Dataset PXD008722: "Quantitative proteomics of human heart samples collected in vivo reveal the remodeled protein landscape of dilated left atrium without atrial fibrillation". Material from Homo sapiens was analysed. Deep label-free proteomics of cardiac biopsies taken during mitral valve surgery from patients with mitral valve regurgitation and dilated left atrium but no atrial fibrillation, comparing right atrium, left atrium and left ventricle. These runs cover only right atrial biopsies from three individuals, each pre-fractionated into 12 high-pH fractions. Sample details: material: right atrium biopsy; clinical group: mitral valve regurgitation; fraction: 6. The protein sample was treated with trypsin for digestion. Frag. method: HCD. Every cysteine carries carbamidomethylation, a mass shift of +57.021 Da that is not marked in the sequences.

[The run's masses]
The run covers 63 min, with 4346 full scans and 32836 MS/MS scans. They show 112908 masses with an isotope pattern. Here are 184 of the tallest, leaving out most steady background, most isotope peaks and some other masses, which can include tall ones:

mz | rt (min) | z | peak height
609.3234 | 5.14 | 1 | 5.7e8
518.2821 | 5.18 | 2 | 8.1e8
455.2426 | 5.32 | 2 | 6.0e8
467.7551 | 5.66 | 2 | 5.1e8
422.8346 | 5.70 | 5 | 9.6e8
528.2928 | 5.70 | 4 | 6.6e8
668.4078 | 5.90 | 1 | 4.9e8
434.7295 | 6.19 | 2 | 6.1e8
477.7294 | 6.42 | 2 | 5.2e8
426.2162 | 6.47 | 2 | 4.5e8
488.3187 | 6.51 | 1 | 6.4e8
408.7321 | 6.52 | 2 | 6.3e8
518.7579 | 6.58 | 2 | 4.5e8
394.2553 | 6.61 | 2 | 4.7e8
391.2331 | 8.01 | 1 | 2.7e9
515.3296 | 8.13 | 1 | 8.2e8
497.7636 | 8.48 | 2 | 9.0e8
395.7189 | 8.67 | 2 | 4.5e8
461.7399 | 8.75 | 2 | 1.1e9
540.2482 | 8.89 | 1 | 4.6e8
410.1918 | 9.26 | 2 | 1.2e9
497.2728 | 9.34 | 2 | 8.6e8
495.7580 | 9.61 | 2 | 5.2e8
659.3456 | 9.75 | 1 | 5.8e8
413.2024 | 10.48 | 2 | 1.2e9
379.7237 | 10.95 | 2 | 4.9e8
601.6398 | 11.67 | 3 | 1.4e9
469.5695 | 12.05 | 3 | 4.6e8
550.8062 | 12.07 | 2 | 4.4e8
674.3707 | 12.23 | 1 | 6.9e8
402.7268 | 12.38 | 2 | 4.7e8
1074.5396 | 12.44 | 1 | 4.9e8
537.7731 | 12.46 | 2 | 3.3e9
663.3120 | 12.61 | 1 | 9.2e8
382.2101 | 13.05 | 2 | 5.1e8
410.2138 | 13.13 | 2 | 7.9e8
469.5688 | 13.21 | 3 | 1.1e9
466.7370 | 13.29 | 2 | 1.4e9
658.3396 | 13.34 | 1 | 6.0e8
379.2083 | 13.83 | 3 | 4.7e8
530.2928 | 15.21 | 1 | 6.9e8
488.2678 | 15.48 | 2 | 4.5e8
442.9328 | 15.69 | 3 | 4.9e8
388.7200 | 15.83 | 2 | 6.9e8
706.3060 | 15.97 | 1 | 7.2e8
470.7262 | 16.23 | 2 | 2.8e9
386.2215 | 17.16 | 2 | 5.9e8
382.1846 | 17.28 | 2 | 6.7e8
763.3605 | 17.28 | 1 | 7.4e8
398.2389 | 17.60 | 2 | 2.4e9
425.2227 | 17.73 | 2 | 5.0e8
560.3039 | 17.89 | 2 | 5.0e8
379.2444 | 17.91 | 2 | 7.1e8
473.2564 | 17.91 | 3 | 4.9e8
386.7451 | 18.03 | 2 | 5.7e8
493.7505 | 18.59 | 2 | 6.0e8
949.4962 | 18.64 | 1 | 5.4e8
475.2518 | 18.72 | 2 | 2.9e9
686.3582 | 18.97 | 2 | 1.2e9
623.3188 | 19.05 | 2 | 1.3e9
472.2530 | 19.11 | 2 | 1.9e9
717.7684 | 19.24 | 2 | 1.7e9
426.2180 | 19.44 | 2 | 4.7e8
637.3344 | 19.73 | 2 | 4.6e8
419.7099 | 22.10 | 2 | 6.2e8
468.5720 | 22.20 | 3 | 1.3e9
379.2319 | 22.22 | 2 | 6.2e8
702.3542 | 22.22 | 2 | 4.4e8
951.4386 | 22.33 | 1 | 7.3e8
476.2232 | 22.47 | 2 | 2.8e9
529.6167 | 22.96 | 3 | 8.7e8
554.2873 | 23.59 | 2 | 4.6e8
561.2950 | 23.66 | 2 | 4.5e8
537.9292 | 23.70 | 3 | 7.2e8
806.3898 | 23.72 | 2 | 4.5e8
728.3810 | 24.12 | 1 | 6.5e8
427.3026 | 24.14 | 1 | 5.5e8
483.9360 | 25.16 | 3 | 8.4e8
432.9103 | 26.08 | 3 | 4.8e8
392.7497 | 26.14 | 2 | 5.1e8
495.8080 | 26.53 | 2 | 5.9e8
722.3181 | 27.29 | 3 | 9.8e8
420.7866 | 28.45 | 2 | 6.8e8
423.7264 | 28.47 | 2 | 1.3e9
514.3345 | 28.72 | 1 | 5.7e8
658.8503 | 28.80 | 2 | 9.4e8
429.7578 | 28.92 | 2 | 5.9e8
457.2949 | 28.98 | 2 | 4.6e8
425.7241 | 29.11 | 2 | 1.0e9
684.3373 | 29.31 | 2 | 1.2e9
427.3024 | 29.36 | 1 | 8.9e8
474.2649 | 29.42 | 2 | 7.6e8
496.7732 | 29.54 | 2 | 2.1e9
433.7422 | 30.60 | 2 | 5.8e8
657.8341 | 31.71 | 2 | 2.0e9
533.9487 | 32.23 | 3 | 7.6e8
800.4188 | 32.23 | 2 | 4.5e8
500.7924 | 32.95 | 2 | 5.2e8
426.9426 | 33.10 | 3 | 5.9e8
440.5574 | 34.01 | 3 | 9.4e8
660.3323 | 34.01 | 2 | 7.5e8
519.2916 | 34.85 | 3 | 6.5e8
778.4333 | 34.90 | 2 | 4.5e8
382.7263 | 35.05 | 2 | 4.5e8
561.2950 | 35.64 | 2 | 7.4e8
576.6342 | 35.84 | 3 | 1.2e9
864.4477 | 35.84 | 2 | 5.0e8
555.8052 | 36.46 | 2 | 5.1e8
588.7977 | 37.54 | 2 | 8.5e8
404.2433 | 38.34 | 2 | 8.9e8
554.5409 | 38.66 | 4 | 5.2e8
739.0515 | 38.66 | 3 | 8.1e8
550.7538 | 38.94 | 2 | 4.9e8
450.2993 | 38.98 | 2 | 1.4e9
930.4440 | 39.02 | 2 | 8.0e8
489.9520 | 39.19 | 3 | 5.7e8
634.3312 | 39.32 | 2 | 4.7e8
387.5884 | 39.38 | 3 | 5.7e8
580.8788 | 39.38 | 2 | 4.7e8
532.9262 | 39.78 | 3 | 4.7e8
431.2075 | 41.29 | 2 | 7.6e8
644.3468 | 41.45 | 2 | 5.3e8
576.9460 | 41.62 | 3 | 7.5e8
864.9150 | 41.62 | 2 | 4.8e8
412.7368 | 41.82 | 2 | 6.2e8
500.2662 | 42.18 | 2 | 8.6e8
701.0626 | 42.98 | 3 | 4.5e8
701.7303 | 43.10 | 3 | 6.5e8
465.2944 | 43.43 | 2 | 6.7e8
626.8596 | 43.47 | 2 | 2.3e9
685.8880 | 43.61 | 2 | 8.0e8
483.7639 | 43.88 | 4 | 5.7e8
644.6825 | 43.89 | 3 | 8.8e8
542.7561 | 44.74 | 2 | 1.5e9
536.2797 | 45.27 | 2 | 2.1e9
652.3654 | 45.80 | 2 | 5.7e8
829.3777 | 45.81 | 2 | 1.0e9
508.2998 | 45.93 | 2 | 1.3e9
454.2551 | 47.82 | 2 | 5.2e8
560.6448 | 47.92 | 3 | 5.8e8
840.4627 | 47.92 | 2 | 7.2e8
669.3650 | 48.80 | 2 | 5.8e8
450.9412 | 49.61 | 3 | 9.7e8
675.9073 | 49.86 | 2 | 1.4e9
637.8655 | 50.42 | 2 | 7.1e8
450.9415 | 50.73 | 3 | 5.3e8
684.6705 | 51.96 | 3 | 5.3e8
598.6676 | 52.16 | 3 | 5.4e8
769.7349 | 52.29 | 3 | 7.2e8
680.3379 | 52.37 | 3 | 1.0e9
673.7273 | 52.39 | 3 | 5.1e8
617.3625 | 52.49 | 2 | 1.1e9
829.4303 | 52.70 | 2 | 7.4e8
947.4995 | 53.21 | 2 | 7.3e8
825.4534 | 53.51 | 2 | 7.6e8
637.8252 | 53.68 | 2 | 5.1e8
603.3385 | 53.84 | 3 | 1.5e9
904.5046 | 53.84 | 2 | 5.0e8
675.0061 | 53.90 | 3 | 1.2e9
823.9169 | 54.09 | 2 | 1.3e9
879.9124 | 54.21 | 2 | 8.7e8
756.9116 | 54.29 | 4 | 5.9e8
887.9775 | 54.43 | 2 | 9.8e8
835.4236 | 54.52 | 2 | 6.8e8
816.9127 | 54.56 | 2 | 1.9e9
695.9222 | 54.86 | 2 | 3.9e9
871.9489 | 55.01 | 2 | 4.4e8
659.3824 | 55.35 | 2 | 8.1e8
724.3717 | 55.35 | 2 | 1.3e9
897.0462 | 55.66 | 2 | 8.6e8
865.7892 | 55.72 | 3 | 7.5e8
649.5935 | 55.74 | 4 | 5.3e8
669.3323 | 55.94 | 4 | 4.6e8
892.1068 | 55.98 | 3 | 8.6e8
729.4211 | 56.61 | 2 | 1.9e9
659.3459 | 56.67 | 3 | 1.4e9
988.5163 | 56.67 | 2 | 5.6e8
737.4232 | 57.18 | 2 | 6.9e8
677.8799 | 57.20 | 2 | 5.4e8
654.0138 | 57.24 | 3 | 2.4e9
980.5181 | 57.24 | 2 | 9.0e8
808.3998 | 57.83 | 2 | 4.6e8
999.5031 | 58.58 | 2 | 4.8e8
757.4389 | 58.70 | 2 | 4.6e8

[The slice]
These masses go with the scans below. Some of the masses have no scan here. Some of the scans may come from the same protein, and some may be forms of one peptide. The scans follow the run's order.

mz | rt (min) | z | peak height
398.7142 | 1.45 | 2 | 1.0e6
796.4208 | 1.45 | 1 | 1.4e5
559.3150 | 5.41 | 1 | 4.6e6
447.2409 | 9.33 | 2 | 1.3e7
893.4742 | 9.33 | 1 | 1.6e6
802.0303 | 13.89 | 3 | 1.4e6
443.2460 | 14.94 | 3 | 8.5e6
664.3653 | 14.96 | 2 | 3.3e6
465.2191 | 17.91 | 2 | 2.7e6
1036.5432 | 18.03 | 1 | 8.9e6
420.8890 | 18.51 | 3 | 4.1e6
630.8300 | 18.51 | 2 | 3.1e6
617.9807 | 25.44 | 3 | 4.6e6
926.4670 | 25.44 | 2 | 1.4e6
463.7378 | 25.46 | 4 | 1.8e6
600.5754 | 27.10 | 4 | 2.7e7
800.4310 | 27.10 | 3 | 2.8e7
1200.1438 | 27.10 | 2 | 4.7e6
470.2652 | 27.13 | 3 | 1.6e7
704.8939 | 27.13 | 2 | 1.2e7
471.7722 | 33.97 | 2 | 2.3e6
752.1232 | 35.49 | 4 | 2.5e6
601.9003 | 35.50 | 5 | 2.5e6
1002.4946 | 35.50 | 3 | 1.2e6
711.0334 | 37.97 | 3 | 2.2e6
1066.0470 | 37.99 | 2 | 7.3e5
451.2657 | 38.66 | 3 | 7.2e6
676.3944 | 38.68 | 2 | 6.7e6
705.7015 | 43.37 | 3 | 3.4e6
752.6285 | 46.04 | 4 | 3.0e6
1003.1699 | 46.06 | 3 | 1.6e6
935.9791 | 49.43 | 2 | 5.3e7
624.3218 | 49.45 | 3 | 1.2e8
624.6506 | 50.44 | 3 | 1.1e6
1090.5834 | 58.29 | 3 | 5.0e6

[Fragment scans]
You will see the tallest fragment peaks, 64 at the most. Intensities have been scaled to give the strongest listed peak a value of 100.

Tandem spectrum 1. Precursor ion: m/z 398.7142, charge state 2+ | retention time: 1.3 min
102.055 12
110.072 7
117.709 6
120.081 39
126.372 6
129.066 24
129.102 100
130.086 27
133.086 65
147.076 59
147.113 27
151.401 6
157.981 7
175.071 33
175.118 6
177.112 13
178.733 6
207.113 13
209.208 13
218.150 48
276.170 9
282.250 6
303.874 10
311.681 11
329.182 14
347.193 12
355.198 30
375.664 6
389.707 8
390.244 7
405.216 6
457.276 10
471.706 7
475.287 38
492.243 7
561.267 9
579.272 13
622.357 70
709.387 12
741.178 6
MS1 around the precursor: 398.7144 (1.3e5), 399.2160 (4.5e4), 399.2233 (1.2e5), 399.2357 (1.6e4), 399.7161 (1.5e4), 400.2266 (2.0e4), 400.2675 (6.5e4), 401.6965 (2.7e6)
Putative IDs: {"SSFKEAK": 0.99}
Protein: Fibroleukin (FGL2, Q14314)
Fragment annotation:
102.055	Imm-E
120.081	Imm-F
129.102	y1-H2O
130.086	y1-NH3
147.076	a2
147.113	y1
175.071	b2
218.150	y2
276.170	int(FK)
311.681	y5++
329.182	y3-H2O
347.193	y3
355.198	y6++
389.707	precursor-H2O++
405.216	int(FKE)
457.276	y4-H2O
475.287	y4
492.243	int(SFKE)
561.267	b5-H2O
579.272	b5
622.357	y5
709.387	y6

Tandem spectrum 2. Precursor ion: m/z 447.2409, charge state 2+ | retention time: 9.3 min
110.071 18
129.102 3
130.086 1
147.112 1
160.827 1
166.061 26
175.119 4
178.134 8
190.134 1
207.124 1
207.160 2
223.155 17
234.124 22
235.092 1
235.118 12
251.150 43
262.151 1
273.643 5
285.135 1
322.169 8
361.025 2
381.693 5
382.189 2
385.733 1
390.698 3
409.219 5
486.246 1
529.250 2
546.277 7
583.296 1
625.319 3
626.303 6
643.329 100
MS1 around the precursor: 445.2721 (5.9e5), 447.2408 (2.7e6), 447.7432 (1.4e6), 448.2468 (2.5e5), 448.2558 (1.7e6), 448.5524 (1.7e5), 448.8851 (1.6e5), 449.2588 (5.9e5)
Putative IDs: {"LHPHFSR": 0.99}
Protein: Hexokinase-1 (HK1, P19367) (or a close relative)
Fragment annotation:
110.071	Imm-H
175.119	y1
207.124	int(HP-CO)
223.155	a2
235.118	int(HP)
251.150	b2
262.151	y2
273.643	y4++
285.135	int(HF)
322.169	y5++
381.693	y6-H2O++
382.189	y6-NH3++
390.698	y6++
409.219	y3
529.250	y4-NH3
546.277	y4
625.319	y5-H2O
626.303	y5-NH3
643.329	y5

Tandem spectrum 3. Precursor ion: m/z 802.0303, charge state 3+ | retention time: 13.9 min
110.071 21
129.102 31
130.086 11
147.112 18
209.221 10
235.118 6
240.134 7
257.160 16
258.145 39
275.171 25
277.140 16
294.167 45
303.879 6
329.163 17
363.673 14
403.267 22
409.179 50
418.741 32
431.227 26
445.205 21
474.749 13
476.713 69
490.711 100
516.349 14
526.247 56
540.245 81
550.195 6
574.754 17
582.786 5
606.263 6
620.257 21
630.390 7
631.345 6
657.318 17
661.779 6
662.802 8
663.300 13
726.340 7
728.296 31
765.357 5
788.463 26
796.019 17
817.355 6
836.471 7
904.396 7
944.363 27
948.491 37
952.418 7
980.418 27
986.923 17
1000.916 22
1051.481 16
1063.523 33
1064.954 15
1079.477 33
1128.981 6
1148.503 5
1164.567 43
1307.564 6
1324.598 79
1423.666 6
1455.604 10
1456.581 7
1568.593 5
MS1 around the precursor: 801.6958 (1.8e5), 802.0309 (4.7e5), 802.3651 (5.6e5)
Putative IDs: {"HRHPECYVCTDCGTNLKQK picked at isotope +1": 0.99}
Protein: PDZ and LIM domain protein 1 (PDLIM1, O00151)
Fragment annotation:
110.071	Imm-H
129.102	y1-H2O
130.086	y1-NH3
147.112	y1
235.118	int(HP)
257.160	y2-H2O
258.145	y2-NH3
275.171	y2
277.140	b2-NH3
294.167	b2
329.163	b5++
403.267	y3
409.179	b6++
431.227	b3
474.749	y8++
490.711	b7++
516.349	y4
540.245	b8++
550.195	int(PECY)
582.786	y10++
620.257	b9++
630.390	y5
657.318	b5
661.779	b10-H2O++
662.802	y11++
663.300	y11++ iso1
728.296	b11++
788.463	y7
796.019	precursor-NH3+++
817.355	b6
944.363	b15++
948.491	y8
952.418	a7
980.418	b7
986.923	y16++
1000.916	b16++
1051.481	a8
1063.523	y9
1064.954	b17++
1079.477	b8
1128.981	b18++
1164.567	y10
1307.564	y11-NH3
1324.598	y11
1423.666	y12
1455.604	b11

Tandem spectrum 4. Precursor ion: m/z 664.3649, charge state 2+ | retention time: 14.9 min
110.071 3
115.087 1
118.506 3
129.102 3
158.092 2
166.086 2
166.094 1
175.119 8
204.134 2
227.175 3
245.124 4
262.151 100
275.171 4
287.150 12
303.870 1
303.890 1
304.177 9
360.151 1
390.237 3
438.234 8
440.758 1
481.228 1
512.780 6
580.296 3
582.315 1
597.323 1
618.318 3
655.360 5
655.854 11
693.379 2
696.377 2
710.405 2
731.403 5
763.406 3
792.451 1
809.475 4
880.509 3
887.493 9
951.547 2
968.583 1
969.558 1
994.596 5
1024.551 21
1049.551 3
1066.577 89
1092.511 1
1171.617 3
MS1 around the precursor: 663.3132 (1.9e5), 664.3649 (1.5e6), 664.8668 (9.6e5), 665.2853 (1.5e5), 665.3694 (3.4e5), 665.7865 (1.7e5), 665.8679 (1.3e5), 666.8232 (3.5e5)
Putative IDs: {"FRHGVIVAADSR": 0.99}
Protein: Proteasome subunit beta type-5 (PSMB5, P28074)
Fragment annotation:
110.071	Imm-H
158.092	y1-NH3
175.119	y1
245.124	y2-NH3
262.151	y2
287.150	b2-NH3
304.177	b2
360.151	y3-NH3
440.758	b8++
481.228	b4-NH3
512.780	y10++
580.296	b5-NH3
582.315	y11-NH3++
597.323	b5
618.318	y6
655.360	precursor-H2O++
655.854	precursor-NH3++
693.379	b6-NH3
710.405	b6
731.403	y7
792.451	b7-NH3
809.475	b7
880.509	b8
887.493	y9
951.547	b9
1024.551	y10
1049.551	b10-NH3
1066.577	b10

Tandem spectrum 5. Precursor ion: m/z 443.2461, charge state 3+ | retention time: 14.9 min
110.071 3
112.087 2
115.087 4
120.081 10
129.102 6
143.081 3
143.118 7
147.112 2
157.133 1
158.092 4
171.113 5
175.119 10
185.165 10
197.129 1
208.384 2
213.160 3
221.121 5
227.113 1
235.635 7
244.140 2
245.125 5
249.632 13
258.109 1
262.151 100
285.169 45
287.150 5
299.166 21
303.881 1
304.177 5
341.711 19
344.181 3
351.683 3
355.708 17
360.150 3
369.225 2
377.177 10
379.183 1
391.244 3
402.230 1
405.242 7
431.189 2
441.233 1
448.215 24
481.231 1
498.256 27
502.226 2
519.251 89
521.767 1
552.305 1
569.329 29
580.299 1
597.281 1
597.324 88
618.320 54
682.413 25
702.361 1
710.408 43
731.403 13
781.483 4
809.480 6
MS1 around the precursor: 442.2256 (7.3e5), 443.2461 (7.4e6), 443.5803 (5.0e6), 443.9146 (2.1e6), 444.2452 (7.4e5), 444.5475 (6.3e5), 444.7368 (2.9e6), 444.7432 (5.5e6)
The same neutral mass as scan 4, at another charge and at about the same time. The peaks in common include that scan's b2, b5, b6, b7, y1, y2, y6 and y7.
Putative IDs: {"FRHGVIVAADSR": 0.99}
Protein: Proteasome subunit beta type-5 (PSMB5, P28074)
Fragment annotation:
110.071	Imm-H
112.087	Imm-R-NH3
115.087	int(AA-CO)
120.081	Imm-F
143.081	int(AA)
143.118	int(VA-CO)
158.092	y1-NH3
171.113	int(VA)
175.119	y1
185.165	int(VI-CO)
213.160	int(VI)
221.121	b3++
244.140	y2-H2O
245.125	y2-NH3
249.632	b4++
258.109	int(AAD)
262.151	y2
287.150	b2-NH3
299.166	b5++
304.177	b2
355.708	b6++
360.150	y3-NH3
377.177	y3
405.242	b7++
431.189	y4-NH3
441.233	b3
448.215	y4
481.231	b4-NH3
498.256	b4
502.226	y5-NH3
519.251	y5
569.329	a5
580.299	b5-NH3
597.324	b5
618.320	y6
682.413	a6
710.408	b6
731.403	y7
781.483	a7
809.480	b7

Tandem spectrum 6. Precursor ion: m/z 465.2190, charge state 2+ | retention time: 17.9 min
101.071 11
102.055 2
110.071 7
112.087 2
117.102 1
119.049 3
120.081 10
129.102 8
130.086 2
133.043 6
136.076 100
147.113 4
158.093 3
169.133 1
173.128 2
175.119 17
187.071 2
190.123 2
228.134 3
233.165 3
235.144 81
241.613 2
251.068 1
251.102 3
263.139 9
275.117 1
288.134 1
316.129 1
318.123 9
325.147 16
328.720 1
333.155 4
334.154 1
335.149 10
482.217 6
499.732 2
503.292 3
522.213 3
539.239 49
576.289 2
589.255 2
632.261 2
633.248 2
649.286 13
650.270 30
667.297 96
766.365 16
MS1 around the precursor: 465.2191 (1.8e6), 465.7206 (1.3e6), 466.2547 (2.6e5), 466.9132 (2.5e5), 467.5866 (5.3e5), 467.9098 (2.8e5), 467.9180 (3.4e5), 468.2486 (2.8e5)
Putative IDs: {"YVQGFCR": 0.99}
Protein: 5-oxoprolinase (OPLAH, O14841)
Fragment annotation:
101.071	Imm-Q
112.087	Imm-R-NH3
120.081	Imm-F
133.043	Imm-C(cam)
136.076	Imm-Y
158.093	y1-NH3
175.119	y1
228.134	int(VQ)
235.144	a2
263.139	b2
318.123	y2-NH3
333.155	int(QGF)
334.154	y5++
335.149	y2
482.217	y3
522.213	y4-NH3
539.239	y4
650.270	y5-NH3
667.297	y5
766.365	y6

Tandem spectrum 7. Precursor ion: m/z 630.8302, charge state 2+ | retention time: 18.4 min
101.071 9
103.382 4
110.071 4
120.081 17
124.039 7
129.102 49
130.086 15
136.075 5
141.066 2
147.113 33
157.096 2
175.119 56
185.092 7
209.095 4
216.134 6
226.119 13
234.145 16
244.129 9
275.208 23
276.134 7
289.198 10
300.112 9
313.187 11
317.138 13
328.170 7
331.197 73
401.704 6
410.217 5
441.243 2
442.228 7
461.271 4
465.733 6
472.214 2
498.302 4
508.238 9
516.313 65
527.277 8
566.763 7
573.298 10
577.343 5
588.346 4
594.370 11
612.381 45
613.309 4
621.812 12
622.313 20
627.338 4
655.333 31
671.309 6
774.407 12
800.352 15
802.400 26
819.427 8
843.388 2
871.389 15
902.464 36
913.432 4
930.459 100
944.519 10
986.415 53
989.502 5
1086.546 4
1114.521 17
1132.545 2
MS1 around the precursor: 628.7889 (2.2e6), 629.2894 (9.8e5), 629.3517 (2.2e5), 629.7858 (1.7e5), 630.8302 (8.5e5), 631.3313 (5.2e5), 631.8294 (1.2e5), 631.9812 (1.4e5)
Putative IDs: {"CRPLQFQPSK": 0.99}
Protein: Arginyl-tRNA--protein transferase 1 (ATE1, O95260)
Fragment annotation:
101.071	Imm-Q
120.081	Imm-F
129.102	y1-H2O
130.086	y1-NH3
147.113	y1
157.096	int(PS-CO)
185.092	int(PS)
216.134	y2-H2O
226.119	int(QP)
234.145	y2
276.134	int(QF)
300.112	b2-NH3
313.187	y3-H2O
317.138	b2
328.170	b5++
331.197	y3
401.704	b6++
441.243	y4-H2O
442.228	y4-NH3
465.733	b7++
527.277	b4
622.313	precursor-NH3++
627.338	a5
655.333	b5
774.407	a6
802.400	b6
902.464	a7
913.432	b7-NH3
930.459	b7
944.519	y8

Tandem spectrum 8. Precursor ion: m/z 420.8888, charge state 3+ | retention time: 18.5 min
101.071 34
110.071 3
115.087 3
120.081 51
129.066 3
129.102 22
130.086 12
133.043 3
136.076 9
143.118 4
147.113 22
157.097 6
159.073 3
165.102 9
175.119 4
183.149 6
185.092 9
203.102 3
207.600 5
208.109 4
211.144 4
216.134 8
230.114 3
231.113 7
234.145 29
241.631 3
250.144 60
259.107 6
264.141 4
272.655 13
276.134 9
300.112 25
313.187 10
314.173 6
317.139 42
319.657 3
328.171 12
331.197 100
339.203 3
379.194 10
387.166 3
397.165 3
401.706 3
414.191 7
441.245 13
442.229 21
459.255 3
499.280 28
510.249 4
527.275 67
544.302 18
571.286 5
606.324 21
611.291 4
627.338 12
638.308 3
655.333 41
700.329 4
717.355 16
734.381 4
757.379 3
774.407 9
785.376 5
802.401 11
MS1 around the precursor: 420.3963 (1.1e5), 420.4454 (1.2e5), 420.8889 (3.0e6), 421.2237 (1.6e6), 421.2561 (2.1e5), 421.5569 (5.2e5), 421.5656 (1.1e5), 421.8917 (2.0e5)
Same neutral mass as scan 7, in a different charge state and at about the same time. Shared peaks include scan 7's b4, b5, b5++, b6, b6++, y1, y2 and y3.
Putative IDs: {"CRPLQFQPSK": 0.99}
Protein: Arginyl-tRNA--protein transferase 1 (ATE1, O95260)
Fragment annotation:
101.071	Imm-Q
120.081	Imm-F
129.102	y1-H2O
130.086	y1-NH3
133.043	a1
147.113	y1
157.097	y3-H2O++
159.073	b2++
183.149	int(PL-CO)
185.092	int(PS)
207.600	b3++
211.144	int(PL)
216.134	y2-H2O
234.145	y2
264.141	b4++
276.134	int(QF)
300.112	b2-NH3
313.187	y3-H2O
314.173	y3-NH3
317.139	b2
319.657	b5-NH3++
328.171	b5++
331.197	y3
339.203	int(PLQ)
397.165	b3-NH3
401.706	b6++
414.191	b3
441.245	y4-H2O
442.229	y4-NH3
459.255	y4
499.280	a4
510.249	b4-NH3
527.275	b4
606.324	y5
627.338	a5
638.308	b5-NH3
655.333	b5
717.355	y6-NH3
734.381	y6
774.407	a6
785.376	b6-NH3
802.401	b6

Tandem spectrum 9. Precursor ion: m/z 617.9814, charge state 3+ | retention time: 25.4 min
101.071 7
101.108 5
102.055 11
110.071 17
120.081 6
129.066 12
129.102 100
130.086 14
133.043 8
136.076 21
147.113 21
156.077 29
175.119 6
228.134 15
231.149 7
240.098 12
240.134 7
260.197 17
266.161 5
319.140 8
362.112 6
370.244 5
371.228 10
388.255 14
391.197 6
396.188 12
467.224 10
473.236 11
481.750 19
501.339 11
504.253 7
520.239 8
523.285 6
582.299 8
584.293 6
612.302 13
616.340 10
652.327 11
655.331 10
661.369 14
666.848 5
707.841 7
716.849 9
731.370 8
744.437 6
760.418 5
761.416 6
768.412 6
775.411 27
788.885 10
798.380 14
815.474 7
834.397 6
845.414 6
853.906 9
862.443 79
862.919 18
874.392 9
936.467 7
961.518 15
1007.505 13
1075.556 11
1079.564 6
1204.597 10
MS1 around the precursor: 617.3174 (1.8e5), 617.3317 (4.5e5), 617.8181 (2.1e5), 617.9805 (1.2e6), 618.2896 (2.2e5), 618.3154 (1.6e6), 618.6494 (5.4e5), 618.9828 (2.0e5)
Putative IDs: {"KFDEKENVSNCIQLK": 0.99}
Protein: Malignant T-cell-amplified sequence 1 (MCTS1, Q9ULC4)
Fragment annotation:
101.071	Imm-Q
101.108	a1
102.055	Imm-E
120.081	Imm-F
129.102	y1-H2O
130.086	y1-NH3
133.043	Imm-C(cam)
147.113	y1
260.197	y2
362.112	int(SNC)
370.244	y3-H2O
371.228	y3-NH3
388.255	y3
391.197	b3
501.339	y4
520.239	b4
612.302	precursor-NH3+++
661.369	y5
666.848	y11++
731.370	y12++
775.411	y6
788.885	y13++
845.414	y7-NH3
853.906	y14-NH3++
862.443	y7
874.392	b7-NH3
961.518	y8
1075.556	y9
1204.597	y10

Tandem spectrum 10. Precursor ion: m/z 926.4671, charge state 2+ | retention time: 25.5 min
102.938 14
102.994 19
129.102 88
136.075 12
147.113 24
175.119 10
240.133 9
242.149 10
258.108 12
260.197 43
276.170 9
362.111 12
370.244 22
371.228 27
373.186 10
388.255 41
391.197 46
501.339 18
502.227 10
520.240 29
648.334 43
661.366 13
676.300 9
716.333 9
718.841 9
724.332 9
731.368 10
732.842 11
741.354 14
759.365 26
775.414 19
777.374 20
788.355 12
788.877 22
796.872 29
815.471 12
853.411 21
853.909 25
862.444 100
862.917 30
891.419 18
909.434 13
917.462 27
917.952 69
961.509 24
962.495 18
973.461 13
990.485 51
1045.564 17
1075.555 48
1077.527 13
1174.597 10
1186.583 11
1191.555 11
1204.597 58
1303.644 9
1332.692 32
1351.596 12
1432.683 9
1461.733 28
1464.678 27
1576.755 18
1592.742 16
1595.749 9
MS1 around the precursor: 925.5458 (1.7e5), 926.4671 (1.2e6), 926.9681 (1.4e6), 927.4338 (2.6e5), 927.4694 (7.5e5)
The same neutral mass as scan 9, at another charge and at about the same time. The peaks in common include that scan's y5, y6, y7, y8, y9, y10, y12++ and y13++.
Putative IDs: {"KFDEKENVSNCIQLK": 0.99}
Protein: Malignant T-cell-amplified sequence 1 (MCTS1, Q9ULC4)
Fragment annotation:
129.102	y1-H2O
147.113	y1
242.149	int(IQ)
260.197	y2
276.170	b2
362.111	int(SNC)
370.244	y3-H2O
371.228	y3-NH3
373.186	b3-H2O
388.255	y3
391.197	b3
501.339	y4
502.227	b4-H2O
520.240	b4
648.334	b5
661.366	y5
676.300	b11++
724.332	b12-NH3++
731.368	y12++
732.842	b12++
759.365	b6-H2O
775.414	y6
777.374	b6
788.355	b13-NH3++
788.877	y13++
796.872	b13++
853.411	b14++
853.909	y14-NH3++
862.444	y7
891.419	b7
917.462	precursor-H2O++
917.952	precursor-NH3++
961.509	y8
962.495	a8
973.461	b8-NH3
990.485	b8
1075.555	y9
1077.527	b9
1186.583	y10-H2O
1191.555	b10
1204.597	y10
1332.692	y11
1351.596	b11
1461.733	y12
1464.678	b12
1576.755	y13
1592.742	b13

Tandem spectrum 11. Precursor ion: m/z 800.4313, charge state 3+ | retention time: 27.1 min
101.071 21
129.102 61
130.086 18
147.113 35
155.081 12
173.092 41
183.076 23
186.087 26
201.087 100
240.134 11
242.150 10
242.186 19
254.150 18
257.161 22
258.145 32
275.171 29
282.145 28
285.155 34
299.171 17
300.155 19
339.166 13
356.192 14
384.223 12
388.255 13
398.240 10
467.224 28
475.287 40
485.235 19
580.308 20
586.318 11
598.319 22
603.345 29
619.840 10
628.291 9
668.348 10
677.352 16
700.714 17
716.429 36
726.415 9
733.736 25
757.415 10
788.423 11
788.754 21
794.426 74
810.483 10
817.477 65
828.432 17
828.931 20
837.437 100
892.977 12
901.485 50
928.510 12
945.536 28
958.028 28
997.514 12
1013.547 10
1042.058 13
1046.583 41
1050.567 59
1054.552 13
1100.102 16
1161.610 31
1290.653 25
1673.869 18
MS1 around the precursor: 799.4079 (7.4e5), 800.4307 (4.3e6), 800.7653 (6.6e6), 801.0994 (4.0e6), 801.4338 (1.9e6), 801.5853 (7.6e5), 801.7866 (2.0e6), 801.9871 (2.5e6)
Putative IDs: {"EAVGQLKPTGKEDTQTLQSLQK": 0.99}
Protein: Nestin (NES, P48681)
Fragment annotation:
101.071	Imm-Q
129.102	y1-H2O
130.086	y1-NH3
147.113	y1
173.092	a2
183.076	b2-H2O
186.087	int(GQ)
201.087	b2
242.150	int(QL)
242.186	int(LK)
257.161	y2-H2O
258.145	y2-NH3
275.171	y2
282.145	b3-H2O
285.155	int(VGQ)
299.171	int(GQL)
300.155	b3
339.166	b4-H2O
356.192	int(AVGQ)
384.223	int(KPTG)
388.255	y3
398.240	int(VGQL)
467.224	b5-H2O
475.287	y4
485.235	b5
580.308	b6-H2O
586.318	y5-NH3
598.319	b6
603.345	y5
619.840	b12++
628.291	int(PTGKED)
668.348	b13-H2O++
677.352	b13++
700.714	y19+++
716.429	y6
726.415	b7
733.736	y20+++
757.415	y21+++
794.426	precursor-H2O+++
817.477	y7
828.432	y15-H2O++
828.931	y15-NH3++
837.437	y15++
892.977	y16-NH3++
901.485	y16++
928.510	y8-NH3
945.536	y8
958.028	y17++
997.514	b19-H2O++
1013.547	y18-NH3++
1042.058	y19-NH3++
1046.583	y9
1050.567	y19++
1054.552	b20-NH3++
1100.102	y20++
1161.610	y10
1290.653	y11
1673.869	y15

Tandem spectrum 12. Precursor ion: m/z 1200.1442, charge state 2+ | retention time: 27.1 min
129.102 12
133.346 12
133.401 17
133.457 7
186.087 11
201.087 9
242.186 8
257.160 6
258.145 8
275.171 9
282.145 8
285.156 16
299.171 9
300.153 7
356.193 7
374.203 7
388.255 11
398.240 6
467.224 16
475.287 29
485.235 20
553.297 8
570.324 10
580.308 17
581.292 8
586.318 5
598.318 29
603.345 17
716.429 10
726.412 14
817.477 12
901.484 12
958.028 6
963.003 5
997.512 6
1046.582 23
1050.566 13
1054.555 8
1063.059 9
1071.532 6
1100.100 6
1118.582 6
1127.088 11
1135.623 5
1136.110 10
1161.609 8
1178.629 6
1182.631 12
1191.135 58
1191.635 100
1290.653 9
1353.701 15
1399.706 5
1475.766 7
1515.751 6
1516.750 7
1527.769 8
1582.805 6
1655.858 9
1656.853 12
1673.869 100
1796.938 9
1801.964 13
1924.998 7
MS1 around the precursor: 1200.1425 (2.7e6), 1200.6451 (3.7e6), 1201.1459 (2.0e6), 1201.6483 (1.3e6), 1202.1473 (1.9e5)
The same neutral mass as scan 11, in a different charge state and at about the same time. The peaks in common include scan 11's y9, y10, y11, y15, y16++, y17++, y19++ and y20++.
Putative IDs: {"EAVGQLKPTGKEDTQTLQSLQK": 0.99}
Protein: Nestin (NES, P48681)
Fragment annotation:
129.102	y1-H2O
186.087	int(GQ)
201.087	b2
242.186	int(LK)
257.160	y2-H2O
258.145	y2-NH3
275.171	y2
282.145	b3-H2O
285.156	int(VGQ)
299.171	int(GQL)
300.153	b3
356.193	int(AVGQ)
388.255	y3
398.240	int(VGQL)
467.224	b5-H2O
475.287	y4
485.235	b5
570.324	a6
580.308	b6-H2O
581.292	b6-NH3
586.318	y5-NH3
598.318	b6
603.345	y5
716.429	y6
726.412	b7
817.477	y7
901.484	y16++
958.028	y17++
963.003	b18++
997.512	b19-H2O++
1046.582	y9
1050.566	y19++
1054.555	b20-NH3++
1063.059	b20++
1100.100	y20++
1118.582	b21-NH3++
1127.088	b21++
1135.623	y21++
1161.609	y10
1191.135	precursor-H2O++
1191.635	precursor-NH3++
1290.653	y11
1353.701	b13
1475.766	y13
1582.805	b15
1655.858	y15-H2O
1656.853	y15-NH3
1673.869	y15
1796.938	b17
1801.964	y16
1924.998	b18

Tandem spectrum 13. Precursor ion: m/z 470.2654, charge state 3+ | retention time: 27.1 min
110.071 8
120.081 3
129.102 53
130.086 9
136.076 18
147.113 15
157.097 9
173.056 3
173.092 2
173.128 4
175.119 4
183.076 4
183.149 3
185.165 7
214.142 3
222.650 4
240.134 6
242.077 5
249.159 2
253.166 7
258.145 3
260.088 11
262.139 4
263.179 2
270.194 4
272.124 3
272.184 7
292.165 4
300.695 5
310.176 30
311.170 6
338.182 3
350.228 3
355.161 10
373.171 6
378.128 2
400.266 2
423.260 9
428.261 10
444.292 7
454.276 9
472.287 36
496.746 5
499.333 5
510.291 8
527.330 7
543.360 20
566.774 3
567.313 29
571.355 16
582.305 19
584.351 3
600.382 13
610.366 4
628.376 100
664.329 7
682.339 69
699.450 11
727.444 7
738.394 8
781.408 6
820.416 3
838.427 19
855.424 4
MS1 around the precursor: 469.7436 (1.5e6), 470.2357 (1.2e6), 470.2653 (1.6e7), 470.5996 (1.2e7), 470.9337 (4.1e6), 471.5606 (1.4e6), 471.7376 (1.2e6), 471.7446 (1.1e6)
Putative IDs: {"LRTTVGVDGSLYK": 0.99}
Protein: Hexokinase-1 (HK1, P19367)
Fragment annotation:
129.102	y1-H2O
130.086	y1-NH3
136.076	Imm-Y
147.113	y1
157.097	int(VG)
173.056	int(DG)
240.134	int(TVG-H2O)
242.077	int(DGS-H2O)
253.166	b2-NH3
258.145	int(TVG)
260.088	int(DGS)
270.194	b2
272.124	int(GVD)
292.165	y2-H2O
310.176	y2
373.171	int(DGSL)
423.260	y3
444.292	a4
454.276	b4-H2O
472.287	b4
510.291	y4
543.360	a5
567.313	y5
571.355	b5
600.382	a6
610.366	b6-H2O
628.376	b6
664.329	y6-H2O
682.339	y6
699.450	a7
727.444	b7
781.408	y7
820.416	y8-H2O
838.427	y8

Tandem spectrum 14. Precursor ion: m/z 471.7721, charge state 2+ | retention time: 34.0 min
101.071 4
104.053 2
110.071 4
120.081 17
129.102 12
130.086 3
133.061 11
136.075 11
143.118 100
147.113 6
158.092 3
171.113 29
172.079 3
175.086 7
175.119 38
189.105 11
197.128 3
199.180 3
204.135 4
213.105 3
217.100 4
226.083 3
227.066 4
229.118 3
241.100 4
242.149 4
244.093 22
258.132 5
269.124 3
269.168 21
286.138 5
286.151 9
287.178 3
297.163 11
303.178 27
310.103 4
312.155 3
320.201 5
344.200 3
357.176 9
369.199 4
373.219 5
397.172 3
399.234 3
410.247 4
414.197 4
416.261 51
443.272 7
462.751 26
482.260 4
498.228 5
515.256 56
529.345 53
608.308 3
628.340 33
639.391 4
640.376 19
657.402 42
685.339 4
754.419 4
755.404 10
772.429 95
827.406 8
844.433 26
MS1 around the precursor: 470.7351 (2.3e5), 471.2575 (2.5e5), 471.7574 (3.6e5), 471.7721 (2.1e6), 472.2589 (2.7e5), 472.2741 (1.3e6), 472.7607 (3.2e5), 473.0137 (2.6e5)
Putative IDs: {"GLDQLIQR": 0.90}
Fragment annotation:
101.071	Imm-Q
143.118	a2
158.092	y1-NH3
171.113	b2
175.119	y1
229.118	int(LD)
242.149	int(QL)
244.093	int(DQ)
286.138	b3
286.151	y2-NH3
303.178	y2
357.176	int(LDQ)
397.172	b4-NH3
399.234	y3-NH3
414.197	b4
416.261	y3
529.345	y4
657.402	y5
754.419	y6-H2O
755.404	y6-NH3
772.429	y6

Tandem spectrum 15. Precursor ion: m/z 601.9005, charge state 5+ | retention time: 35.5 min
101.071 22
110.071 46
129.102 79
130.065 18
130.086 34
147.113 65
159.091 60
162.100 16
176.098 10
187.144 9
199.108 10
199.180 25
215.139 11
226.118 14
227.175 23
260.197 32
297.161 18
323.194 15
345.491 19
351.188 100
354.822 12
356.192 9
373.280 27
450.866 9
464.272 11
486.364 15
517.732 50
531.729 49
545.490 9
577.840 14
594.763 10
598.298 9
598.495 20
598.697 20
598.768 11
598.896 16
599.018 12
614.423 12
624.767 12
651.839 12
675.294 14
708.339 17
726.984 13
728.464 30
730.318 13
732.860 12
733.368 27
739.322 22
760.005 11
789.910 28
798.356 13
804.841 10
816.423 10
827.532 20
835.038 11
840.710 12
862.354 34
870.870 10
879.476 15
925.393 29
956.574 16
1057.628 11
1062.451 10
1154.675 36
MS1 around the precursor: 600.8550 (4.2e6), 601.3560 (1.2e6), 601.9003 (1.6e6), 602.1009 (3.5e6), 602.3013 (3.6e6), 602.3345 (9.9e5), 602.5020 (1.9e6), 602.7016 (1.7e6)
Putative IDs: {"RGHIEDCGHWTQMDKPTEVNQILIK": 0.99}
Protein: Bifunctional epoxide hydrolase 2 (EPHX2, P34913)
Fragment annotation:
101.071	Imm-Q
110.071	Imm-H
129.102	y1-H2O
130.086	y1-NH3
147.113	y1
159.091	Imm-W
176.098	b3++
187.144	y3++
199.108	int(PT)
199.180	int(IL-CO)
227.175	int(IL)
260.197	y2
297.161	b5++
323.194	a3
351.188	b3
354.822	b9+++
356.192	int(NQI)
373.280	y3
464.272	b4
486.364	y4
531.729	b9++
577.840	y10++
598.298	precursor-H2O^5
598.495	precursor-NH3^5
598.697	precursor-NH3^5 iso1
598.896	precursor-NH3^5 iso2
614.423	y5
624.767	b10++
675.294	b11++
708.339	b6
726.984	b18+++
728.464	y6
730.318	b12-H2O++
739.322	b12++
760.005	b19+++
804.841	b13++
827.532	y7
840.710	b21+++
862.354	b14++
879.476	y15++
925.393	b8
956.574	y8
1057.628	y9
1062.451	b9
1154.675	y10

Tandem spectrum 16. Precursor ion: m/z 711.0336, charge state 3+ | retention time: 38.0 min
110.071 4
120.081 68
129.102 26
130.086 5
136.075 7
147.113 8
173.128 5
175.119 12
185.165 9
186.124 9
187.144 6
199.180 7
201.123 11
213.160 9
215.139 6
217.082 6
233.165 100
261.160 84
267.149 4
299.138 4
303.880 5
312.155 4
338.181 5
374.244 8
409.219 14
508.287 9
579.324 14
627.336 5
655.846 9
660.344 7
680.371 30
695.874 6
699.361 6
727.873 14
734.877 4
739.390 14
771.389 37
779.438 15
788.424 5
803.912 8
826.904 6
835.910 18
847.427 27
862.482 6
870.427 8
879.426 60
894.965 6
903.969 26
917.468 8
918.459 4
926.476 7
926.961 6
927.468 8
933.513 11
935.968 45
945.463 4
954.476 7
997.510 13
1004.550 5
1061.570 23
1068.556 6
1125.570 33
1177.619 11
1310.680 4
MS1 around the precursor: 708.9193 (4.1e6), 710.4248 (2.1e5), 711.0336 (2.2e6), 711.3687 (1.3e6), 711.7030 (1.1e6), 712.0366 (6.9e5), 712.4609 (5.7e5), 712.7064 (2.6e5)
Putative IDs: {"FLLSESGSGKGAAM[Oxidation]VTAVAYR": 0.99}
Protein: Hexokinase-1 (HK1, P19367)
Fragment annotation:
120.081	Imm-F
136.075	Imm-Y
173.128	int(LS-CO)
175.119	y1
186.124	int(GK)
201.123	int(LS)
217.082	int(SE)
233.165	a2
261.160	b2
338.181	y2
374.244	b3
409.219	y3
508.287	y4
579.324	y5
627.336	y12++
655.846	y13++
680.371	y6
695.874	y15-CH4SO++
699.361	y14++
727.873	y15++
739.390	y16-CH4SO++
771.389	y16++
779.438	y7
803.912	y17-CH4SO++
826.904	y17-H2O++
835.910	y17++
847.427	y18-CH4SO++
862.482	y8-CH4SO
870.427	y18-H2O++
879.426	y18++
903.969	y19-CH4SO++
926.476	y8
926.961	y19-H2O++
927.468	y19-H2O++ iso1
933.513	y9-CH4SO
935.968	y19++
997.510	y9
1004.550	y10-CH4SO
1061.570	y11-CH4SO
1068.556	y10
1125.570	y11
1310.680	y13

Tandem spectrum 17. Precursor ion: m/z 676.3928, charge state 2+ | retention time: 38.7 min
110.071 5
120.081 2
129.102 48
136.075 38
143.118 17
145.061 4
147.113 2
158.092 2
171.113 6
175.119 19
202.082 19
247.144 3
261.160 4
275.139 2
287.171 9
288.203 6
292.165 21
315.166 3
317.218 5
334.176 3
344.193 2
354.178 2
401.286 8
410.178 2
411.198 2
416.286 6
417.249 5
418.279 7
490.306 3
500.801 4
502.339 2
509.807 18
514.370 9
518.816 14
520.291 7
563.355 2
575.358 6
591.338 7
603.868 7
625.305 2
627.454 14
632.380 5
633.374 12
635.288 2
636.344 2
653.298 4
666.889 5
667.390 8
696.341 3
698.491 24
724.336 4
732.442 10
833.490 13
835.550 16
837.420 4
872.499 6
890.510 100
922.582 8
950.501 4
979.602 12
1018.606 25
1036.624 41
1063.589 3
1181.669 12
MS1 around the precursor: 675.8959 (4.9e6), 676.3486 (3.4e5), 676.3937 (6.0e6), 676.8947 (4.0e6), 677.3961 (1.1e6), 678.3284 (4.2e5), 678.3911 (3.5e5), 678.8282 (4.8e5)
Putative IDs: {"GIYKGTVLTLMR": 0.99}
Protein: Mitochondrial carnitine/acylcarnitine carrier protein (SLC25A20, O43772)
Fragment annotation:
136.075	Imm-Y
143.118	a2
158.092	y1-NH3
171.113	b2
175.119	y1
287.171	int(KGT)
292.165	int(YK)
334.176	b3
417.249	y7++
500.801	y9-H2O++
509.807	y9++
520.291	y4
591.338	y10++
633.374	y5
667.390	precursor-H2O++
732.442	y6
833.490	y7
872.499	y8-H2O
890.510	y8
1018.606	y9
1181.669	y10
Probably co-isolated: SGGLGGSHALLLLR (2+, m/z 675.90): b2 145.061, b3 202.082, y2 288.203, b4 315.166, y3 401.286, y4 514.370, y5 627.454, b8 653.298, y6 698.491, b9 724.336, y7 835.550, b10 837.420, y8 922.582, b11 950.501, y9 979.602, y10 1036.624, b12 1063.589

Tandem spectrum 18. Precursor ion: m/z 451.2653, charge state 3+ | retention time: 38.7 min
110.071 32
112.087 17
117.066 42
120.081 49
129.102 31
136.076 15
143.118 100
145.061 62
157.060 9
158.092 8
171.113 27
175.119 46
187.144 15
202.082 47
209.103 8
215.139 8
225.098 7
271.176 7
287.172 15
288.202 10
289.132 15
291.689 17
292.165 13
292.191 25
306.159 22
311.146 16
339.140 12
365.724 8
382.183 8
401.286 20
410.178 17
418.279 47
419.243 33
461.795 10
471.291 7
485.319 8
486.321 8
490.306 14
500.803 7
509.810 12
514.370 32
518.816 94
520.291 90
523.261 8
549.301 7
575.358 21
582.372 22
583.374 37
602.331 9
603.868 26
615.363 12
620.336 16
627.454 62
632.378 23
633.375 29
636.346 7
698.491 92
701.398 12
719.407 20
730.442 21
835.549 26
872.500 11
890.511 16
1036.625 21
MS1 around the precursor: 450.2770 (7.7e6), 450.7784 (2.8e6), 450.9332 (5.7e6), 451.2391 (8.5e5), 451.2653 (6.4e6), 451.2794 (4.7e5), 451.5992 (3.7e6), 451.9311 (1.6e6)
Same neutral mass as scan 17, in a different charge state and at about the same time. Recurring here: that scan's b2, y1, y4, y5, y8 and y9++.
Putative IDs: {"GIYKGTVLTLMR": 0.99}
Protein: Mitochondrial carnitine/acylcarnitine carrier protein (SLC25A20, O43772)
Fragment annotation:
112.087	Imm-R-NH3
136.076	Imm-Y
143.118	a2
158.092	y1-NH3
171.113	b2
175.119	y1
287.172	int(KGT)
289.132	y2-NH3
306.159	y2
419.243	y3
500.803	y9-H2O++
509.810	y9++
520.291	y4
602.331	b6-H2O
615.363	y5-H2O
620.336	b6
633.375	y5
701.398	b7-H2O
719.407	b7
872.500	y8-H2O
890.511	y8
Probably co-isolated: SGGLGGSHALLLLR (3+, m/z 450.93): b2 145.061, b3 202.082, y2 288.202, y3 401.286, y4 514.370, y5 627.454, y6 698.491, y7 835.549, y10 1036.625

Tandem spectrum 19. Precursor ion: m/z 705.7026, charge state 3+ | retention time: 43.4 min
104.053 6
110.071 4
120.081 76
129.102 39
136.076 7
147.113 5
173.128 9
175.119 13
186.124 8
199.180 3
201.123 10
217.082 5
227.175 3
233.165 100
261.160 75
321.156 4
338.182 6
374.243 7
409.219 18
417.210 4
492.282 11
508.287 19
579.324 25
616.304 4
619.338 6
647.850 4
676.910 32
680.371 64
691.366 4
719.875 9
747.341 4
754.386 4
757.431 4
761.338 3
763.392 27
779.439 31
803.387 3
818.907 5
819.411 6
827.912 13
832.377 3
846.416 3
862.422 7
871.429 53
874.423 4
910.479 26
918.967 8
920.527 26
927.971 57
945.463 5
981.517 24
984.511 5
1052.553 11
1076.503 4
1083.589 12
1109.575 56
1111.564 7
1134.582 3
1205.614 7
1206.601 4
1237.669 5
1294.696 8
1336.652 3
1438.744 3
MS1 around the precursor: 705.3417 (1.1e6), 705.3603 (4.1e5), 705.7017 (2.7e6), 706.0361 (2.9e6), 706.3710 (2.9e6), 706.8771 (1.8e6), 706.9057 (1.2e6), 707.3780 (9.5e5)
Relative to scan 16, the neutral mass is about 15.99 Da lighter. Recurring here: scan 16's b3, y1, y2, y3, y4, y5, y6 and y7. Moved by the same mass, divided by the ion's charge: that scan's y8 to 910.479, y9 to 981.517, y10 to 1052.553, y11 to 1109.575, y12++ to 619.338.
Putative IDs: {"FLLSESGSGKGAAMVTAVAYR": 0.99}
Protein: Hexokinase-1 (HK1, P19367)
Fragment annotation:
104.053	Imm-M
120.081	Imm-F
136.076	Imm-Y
173.128	int(LS-CO)
175.119	y1
186.124	int(GK)
199.180	int(LL-CO)
201.123	int(LS)
217.082	int(SE)
227.175	int(LL)
233.165	a2
261.160	b2
321.156	y2-NH3
338.182	y2
374.243	b3
409.219	y3
508.287	y4
579.324	y5
619.338	y12++
647.850	y13++
680.371	y6
691.366	y14++
719.875	y15++
754.386	y16-H2O++
763.392	y16++
779.439	y7
803.387	b8-H2O
818.907	y17-H2O++
819.411	y17-H2O++ iso1
827.912	y17++
862.422	y18-H2O++
871.429	y18++
910.479	y8
918.967	y19-H2O++
927.971	y19++
981.517	y9
984.511	y20++
1052.553	y10
1109.575	y11
1134.582	b12
1205.614	b13
1237.669	y12
1294.696	y13
1336.652	b14
1438.744	y15

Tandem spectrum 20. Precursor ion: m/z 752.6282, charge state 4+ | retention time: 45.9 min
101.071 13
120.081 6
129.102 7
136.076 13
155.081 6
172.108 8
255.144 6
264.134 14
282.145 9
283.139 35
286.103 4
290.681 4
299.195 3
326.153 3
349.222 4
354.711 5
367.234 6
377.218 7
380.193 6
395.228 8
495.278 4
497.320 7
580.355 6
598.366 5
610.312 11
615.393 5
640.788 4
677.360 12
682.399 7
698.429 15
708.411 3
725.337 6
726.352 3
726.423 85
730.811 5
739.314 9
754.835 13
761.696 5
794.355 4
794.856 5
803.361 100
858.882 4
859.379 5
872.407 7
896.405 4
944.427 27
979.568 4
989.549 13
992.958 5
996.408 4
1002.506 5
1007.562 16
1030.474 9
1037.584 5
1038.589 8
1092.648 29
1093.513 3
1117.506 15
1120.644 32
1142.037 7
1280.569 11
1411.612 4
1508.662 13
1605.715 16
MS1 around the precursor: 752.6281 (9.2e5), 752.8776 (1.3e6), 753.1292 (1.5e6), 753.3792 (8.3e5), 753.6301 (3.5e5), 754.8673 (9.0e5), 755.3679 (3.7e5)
Putative IDs: {"VRLQTQPPSLPGQPPMYSGTFDCFRK": 0.99}
Protein: Mitochondrial carnitine/acylcarnitine carrier protein (SLC25A20, O43772)
Fragment annotation:
101.071	Imm-Q
120.081	b2-NH3++
129.102	y1-H2O
136.076	Imm-Y
155.081	int(PG)
264.134	int(PPS-H2O)
282.145	int(PPS)
283.139	int(PGQ)
290.681	b5-H2O++
326.153	int(PPM)
354.711	b6-H2O++
380.193	int(PGQP)
395.228	int(PPSL)
495.278	b9-H2O++
497.320	b4
580.355	b5-H2O
598.366	b5
610.312	y4
640.788	y10++
698.429	a6
708.411	b6-H2O
725.337	y5
726.423	b6
754.835	y12++
794.355	y13-H2O++
794.856	y13-H2O++ iso1
803.361	y13++
858.882	y14-NH3++
859.379	y14-NH3++ iso1
872.407	y6
944.427	y16++
979.568	a9
989.549	b9-H2O
1007.562	b9
1030.474	y8
1092.648	a10
1117.506	y9
1120.644	b10
1280.569	y10
1411.612	y11
1508.662	y12
1605.715	y13

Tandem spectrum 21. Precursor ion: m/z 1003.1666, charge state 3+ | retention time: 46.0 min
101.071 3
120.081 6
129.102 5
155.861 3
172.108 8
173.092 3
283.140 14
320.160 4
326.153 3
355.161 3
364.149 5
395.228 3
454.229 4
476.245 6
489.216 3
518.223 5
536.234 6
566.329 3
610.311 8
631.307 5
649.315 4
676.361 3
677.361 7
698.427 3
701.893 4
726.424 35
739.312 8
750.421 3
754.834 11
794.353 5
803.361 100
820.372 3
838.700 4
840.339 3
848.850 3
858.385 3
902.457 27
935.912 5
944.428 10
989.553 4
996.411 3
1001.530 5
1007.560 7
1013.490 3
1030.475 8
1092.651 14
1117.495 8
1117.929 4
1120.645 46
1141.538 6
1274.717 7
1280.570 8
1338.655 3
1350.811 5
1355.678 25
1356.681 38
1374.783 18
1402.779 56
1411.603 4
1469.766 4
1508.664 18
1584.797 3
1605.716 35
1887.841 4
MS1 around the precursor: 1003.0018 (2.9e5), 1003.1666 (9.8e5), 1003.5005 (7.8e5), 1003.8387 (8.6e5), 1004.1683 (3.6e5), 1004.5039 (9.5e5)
Same neutral mass as scan 20, in a different charge state and at about the same time. Shared peaks include scan 20's y8, y10, y11, y12, y12++, y13, y13++ and y16++.
Putative IDs: {"VRLQTQPPSLPGQPPMYSGTFDCFRK": 0.90}
Protein: Mitochondrial carnitine/acylcarnitine carrier protein (SLC25A20, O43772)
Fragment annotation:
101.071	Imm-Q
120.081	b2-NH3++
129.102	y1-H2O
283.140	int(PGQ)
326.153	int(PPM)
364.149	int(TFD)
395.228	int(PPSL)
489.216	int(PPMY)
610.311	y4
698.427	a6
701.893	b13++
726.424	b6
750.421	b14++
754.834	y12++
794.353	y13-H2O++
803.361	y13++
858.385	y14-H2O++
935.912	y16-NH3++
944.428	y16++
989.553	b9-H2O
1007.560	b9
1030.475	y8
1092.651	a10
1120.645	b10
1141.538	y20++
1274.717	b12
1280.570	y10
1374.783	a13
1402.779	b13
1411.603	y11
1508.664	y12
1605.716	y13
1887.841	y16

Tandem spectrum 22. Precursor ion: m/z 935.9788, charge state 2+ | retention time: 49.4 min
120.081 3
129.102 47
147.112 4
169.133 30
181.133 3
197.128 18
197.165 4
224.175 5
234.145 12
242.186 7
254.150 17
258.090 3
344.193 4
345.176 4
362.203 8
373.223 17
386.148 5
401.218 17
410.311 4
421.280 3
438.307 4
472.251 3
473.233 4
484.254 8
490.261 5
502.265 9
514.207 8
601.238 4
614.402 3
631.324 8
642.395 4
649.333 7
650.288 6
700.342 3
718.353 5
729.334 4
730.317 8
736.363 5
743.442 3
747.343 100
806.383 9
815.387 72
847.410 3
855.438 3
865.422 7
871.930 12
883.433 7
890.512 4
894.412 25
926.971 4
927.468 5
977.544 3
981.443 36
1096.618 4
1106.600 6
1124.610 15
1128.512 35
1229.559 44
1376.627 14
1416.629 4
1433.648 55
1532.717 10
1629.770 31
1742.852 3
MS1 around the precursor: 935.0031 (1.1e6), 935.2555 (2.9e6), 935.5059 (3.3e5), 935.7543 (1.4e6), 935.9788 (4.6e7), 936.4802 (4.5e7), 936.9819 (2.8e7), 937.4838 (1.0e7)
Putative IDs: {"KLPVGFTFSFPCQQSK": 0.99}
Protein: Hexokinase-1 (HK1, P19367)
Fragment annotation:
120.081	Imm-F
129.102	y1-H2O
147.112	y1
169.133	int(PV-CO)
197.128	int(PV)
224.175	b2-H2O
234.145	y2
242.186	b2
254.150	int(PVG)
258.090	int(PC)
344.193	y3-H2O
345.176	y3-NH3
362.203	y3
386.148	int(PCQ)
401.218	int(PVGF)
410.311	a4
421.280	b4-NH3
438.307	b4
472.251	y4-H2O
473.233	y4-NH3
490.261	y4
502.265	int(PVGFT)
514.207	int(PCQQ)
601.238	int(PCQQS)
614.402	a6
642.395	b6
649.333	int(PVGFTF)
650.288	y5
729.334	y6-H2O
730.317	y6-NH3
743.442	b7
747.343	y6
806.383	y14-H2O++
815.387	y14++
871.930	y15++
890.512	b8
894.412	y7
926.971	precursor-H2O++
927.468	precursor-NH3++
977.544	b9
981.443	y8
1096.618	a10
1106.600	b10-H2O
1124.610	b10
1128.512	y9
1229.559	y10
1376.627	y11
1416.629	y12-NH3
1433.648	y12
1532.717	y13
1629.770	y14
1742.852	y15

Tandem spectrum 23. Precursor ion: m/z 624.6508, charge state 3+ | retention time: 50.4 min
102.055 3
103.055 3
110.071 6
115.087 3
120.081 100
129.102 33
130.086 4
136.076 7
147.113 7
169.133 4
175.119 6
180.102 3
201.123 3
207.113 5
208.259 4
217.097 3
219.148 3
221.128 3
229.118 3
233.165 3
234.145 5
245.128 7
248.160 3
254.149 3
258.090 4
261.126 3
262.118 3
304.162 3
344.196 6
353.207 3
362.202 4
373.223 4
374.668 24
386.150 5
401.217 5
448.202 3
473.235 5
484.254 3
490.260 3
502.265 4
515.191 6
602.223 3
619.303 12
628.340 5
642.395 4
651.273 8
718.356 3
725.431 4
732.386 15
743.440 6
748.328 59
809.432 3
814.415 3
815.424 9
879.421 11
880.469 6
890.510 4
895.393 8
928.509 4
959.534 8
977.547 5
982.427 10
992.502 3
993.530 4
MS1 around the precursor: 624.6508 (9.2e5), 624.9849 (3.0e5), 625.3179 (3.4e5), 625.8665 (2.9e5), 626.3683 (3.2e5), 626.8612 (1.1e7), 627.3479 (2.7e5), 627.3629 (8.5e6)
Relative to scan 22, the neutral mass is about 0.99 Da heavier. Recurring here: that scan's b6, b7, b8, b9, y1, y2 and y3. Shifted by that mass: that scan's y5 to 651.273, y6 to 748.328, y7 to 895.393, y8 to 982.427.
Putative IDs: {"KLPVGFTFSFPCQ[Deamidated]QSK": 0.95}
Protein: Hexokinase-1 (HK1, P19367)
Fragment annotation:
120.081	Imm-F
129.102	y1-H2O
130.086	y1-NH3
147.113	y1
234.145	y2
245.128	int(FP)
254.149	int(PVG)
258.090	int(PC)
344.196	y3-H2O
362.202	y3
374.668	y6++
401.217	int(PVGF)
448.202	y7++
473.235	y4-H2O
502.265	int(PVGFT)
515.191	int(PCQ[Deamidated]Q)
602.223	int(PCQ[Deamidated]QS)
642.395	b6
651.273	y5
725.431	b7-H2O
743.440	b7
748.328	y6
890.510	b8
895.393	y7
959.534	b9-H2O
977.547	b9
982.427	y8

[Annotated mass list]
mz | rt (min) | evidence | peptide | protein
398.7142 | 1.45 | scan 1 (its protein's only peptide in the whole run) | SSFKEAK | FGL2 (rests on one peptide)
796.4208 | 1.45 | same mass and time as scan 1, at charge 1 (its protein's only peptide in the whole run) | SSFKEAK | FGL2 (rests on one peptide)
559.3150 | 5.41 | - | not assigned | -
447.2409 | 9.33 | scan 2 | LHPHFSR | HK1 (or a close relative)
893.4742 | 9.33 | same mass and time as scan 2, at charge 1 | LHPHFSR | HK1 (or a close relative)
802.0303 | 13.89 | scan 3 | HRHPECYVCTDCGTNLKQK picked at isotope +1 | PDLIM1
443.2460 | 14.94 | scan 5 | FRHGVIVAADSR | PSMB5
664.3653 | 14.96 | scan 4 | FRHGVIVAADSR | PSMB5
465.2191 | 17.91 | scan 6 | YVQGFCR | OPLAH
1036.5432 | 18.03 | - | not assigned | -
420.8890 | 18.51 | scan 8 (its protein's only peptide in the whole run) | CRPLQFQPSK | ATE1 (rests on one peptide)
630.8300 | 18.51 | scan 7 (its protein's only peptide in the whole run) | CRPLQFQPSK | ATE1 (rests on one peptide)
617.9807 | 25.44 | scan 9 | KFDEKENVSNCIQLK | MCTS1
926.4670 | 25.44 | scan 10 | KFDEKENVSNCIQLK | MCTS1
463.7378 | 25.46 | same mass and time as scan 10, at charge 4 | KFDEKENVSNCIQLK | MCTS1
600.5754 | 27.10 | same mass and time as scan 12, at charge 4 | EAVGQLKPTGKEDTQTLQSLQK | NES
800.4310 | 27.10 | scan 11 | EAVGQLKPTGKEDTQTLQSLQK | NES
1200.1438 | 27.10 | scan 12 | EAVGQLKPTGKEDTQTLQSLQK | NES
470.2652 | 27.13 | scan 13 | LRTTVGVDGSLYK | HK1
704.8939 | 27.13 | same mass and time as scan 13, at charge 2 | LRTTVGVDGSLYK | HK1
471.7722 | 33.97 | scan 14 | GLDQLIQR | -
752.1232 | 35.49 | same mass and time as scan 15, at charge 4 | RGHIEDCGHWTQMDKPTEVNQILIK | EPHX2
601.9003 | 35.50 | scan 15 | RGHIEDCGHWTQMDKPTEVNQILIK | EPHX2
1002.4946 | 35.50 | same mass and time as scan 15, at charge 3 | RGHIEDCGHWTQMDKPTEVNQILIK | EPHX2
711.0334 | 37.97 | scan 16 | FLLSESGSGKGAAM[Oxidation]VTAVAYR | HK1
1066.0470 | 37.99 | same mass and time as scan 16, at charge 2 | FLLSESGSGKGAAM[Oxidation]VTAVAYR | HK1
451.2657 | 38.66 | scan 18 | GIYKGTVLTLMR | SLC25A20
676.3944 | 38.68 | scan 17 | GIYKGTVLTLMR | SLC25A20
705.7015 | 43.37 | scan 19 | FLLSESGSGKGAAMVTAVAYR | HK1
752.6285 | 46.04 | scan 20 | VRLQTQPPSLPGQPPMYSGTFDCFRK | SLC25A20
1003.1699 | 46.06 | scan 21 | VRLQTQPPSLPGQPPMYSGTFDCFRK | SLC25A20
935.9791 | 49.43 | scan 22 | KLPVGFTFSFPCQQSK | HK1
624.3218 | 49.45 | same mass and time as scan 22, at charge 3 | KLPVGFTFSFPCQQSK | HK1
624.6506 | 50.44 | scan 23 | KLPVGFTFSFPCQ[Deamidated]QSK | HK1
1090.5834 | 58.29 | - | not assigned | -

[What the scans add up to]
- Scans 2, 13, 16, 19, 22 and 23: 4 peptides of Hexokinase-1 (HK1, P19367). These scans cover residues 147-162, 406-418, 442-462 and 867-873 of its 917 residues. 1 of the peptides could also come from a close relative.
- Scans 17, 18, 20 and 21: 2 peptides of Mitochondrial carnitine/acylcarnitine carrier protein (SLC25A20, O43772). These scans cover residues 36-61 and 167-178 of its 301 residues.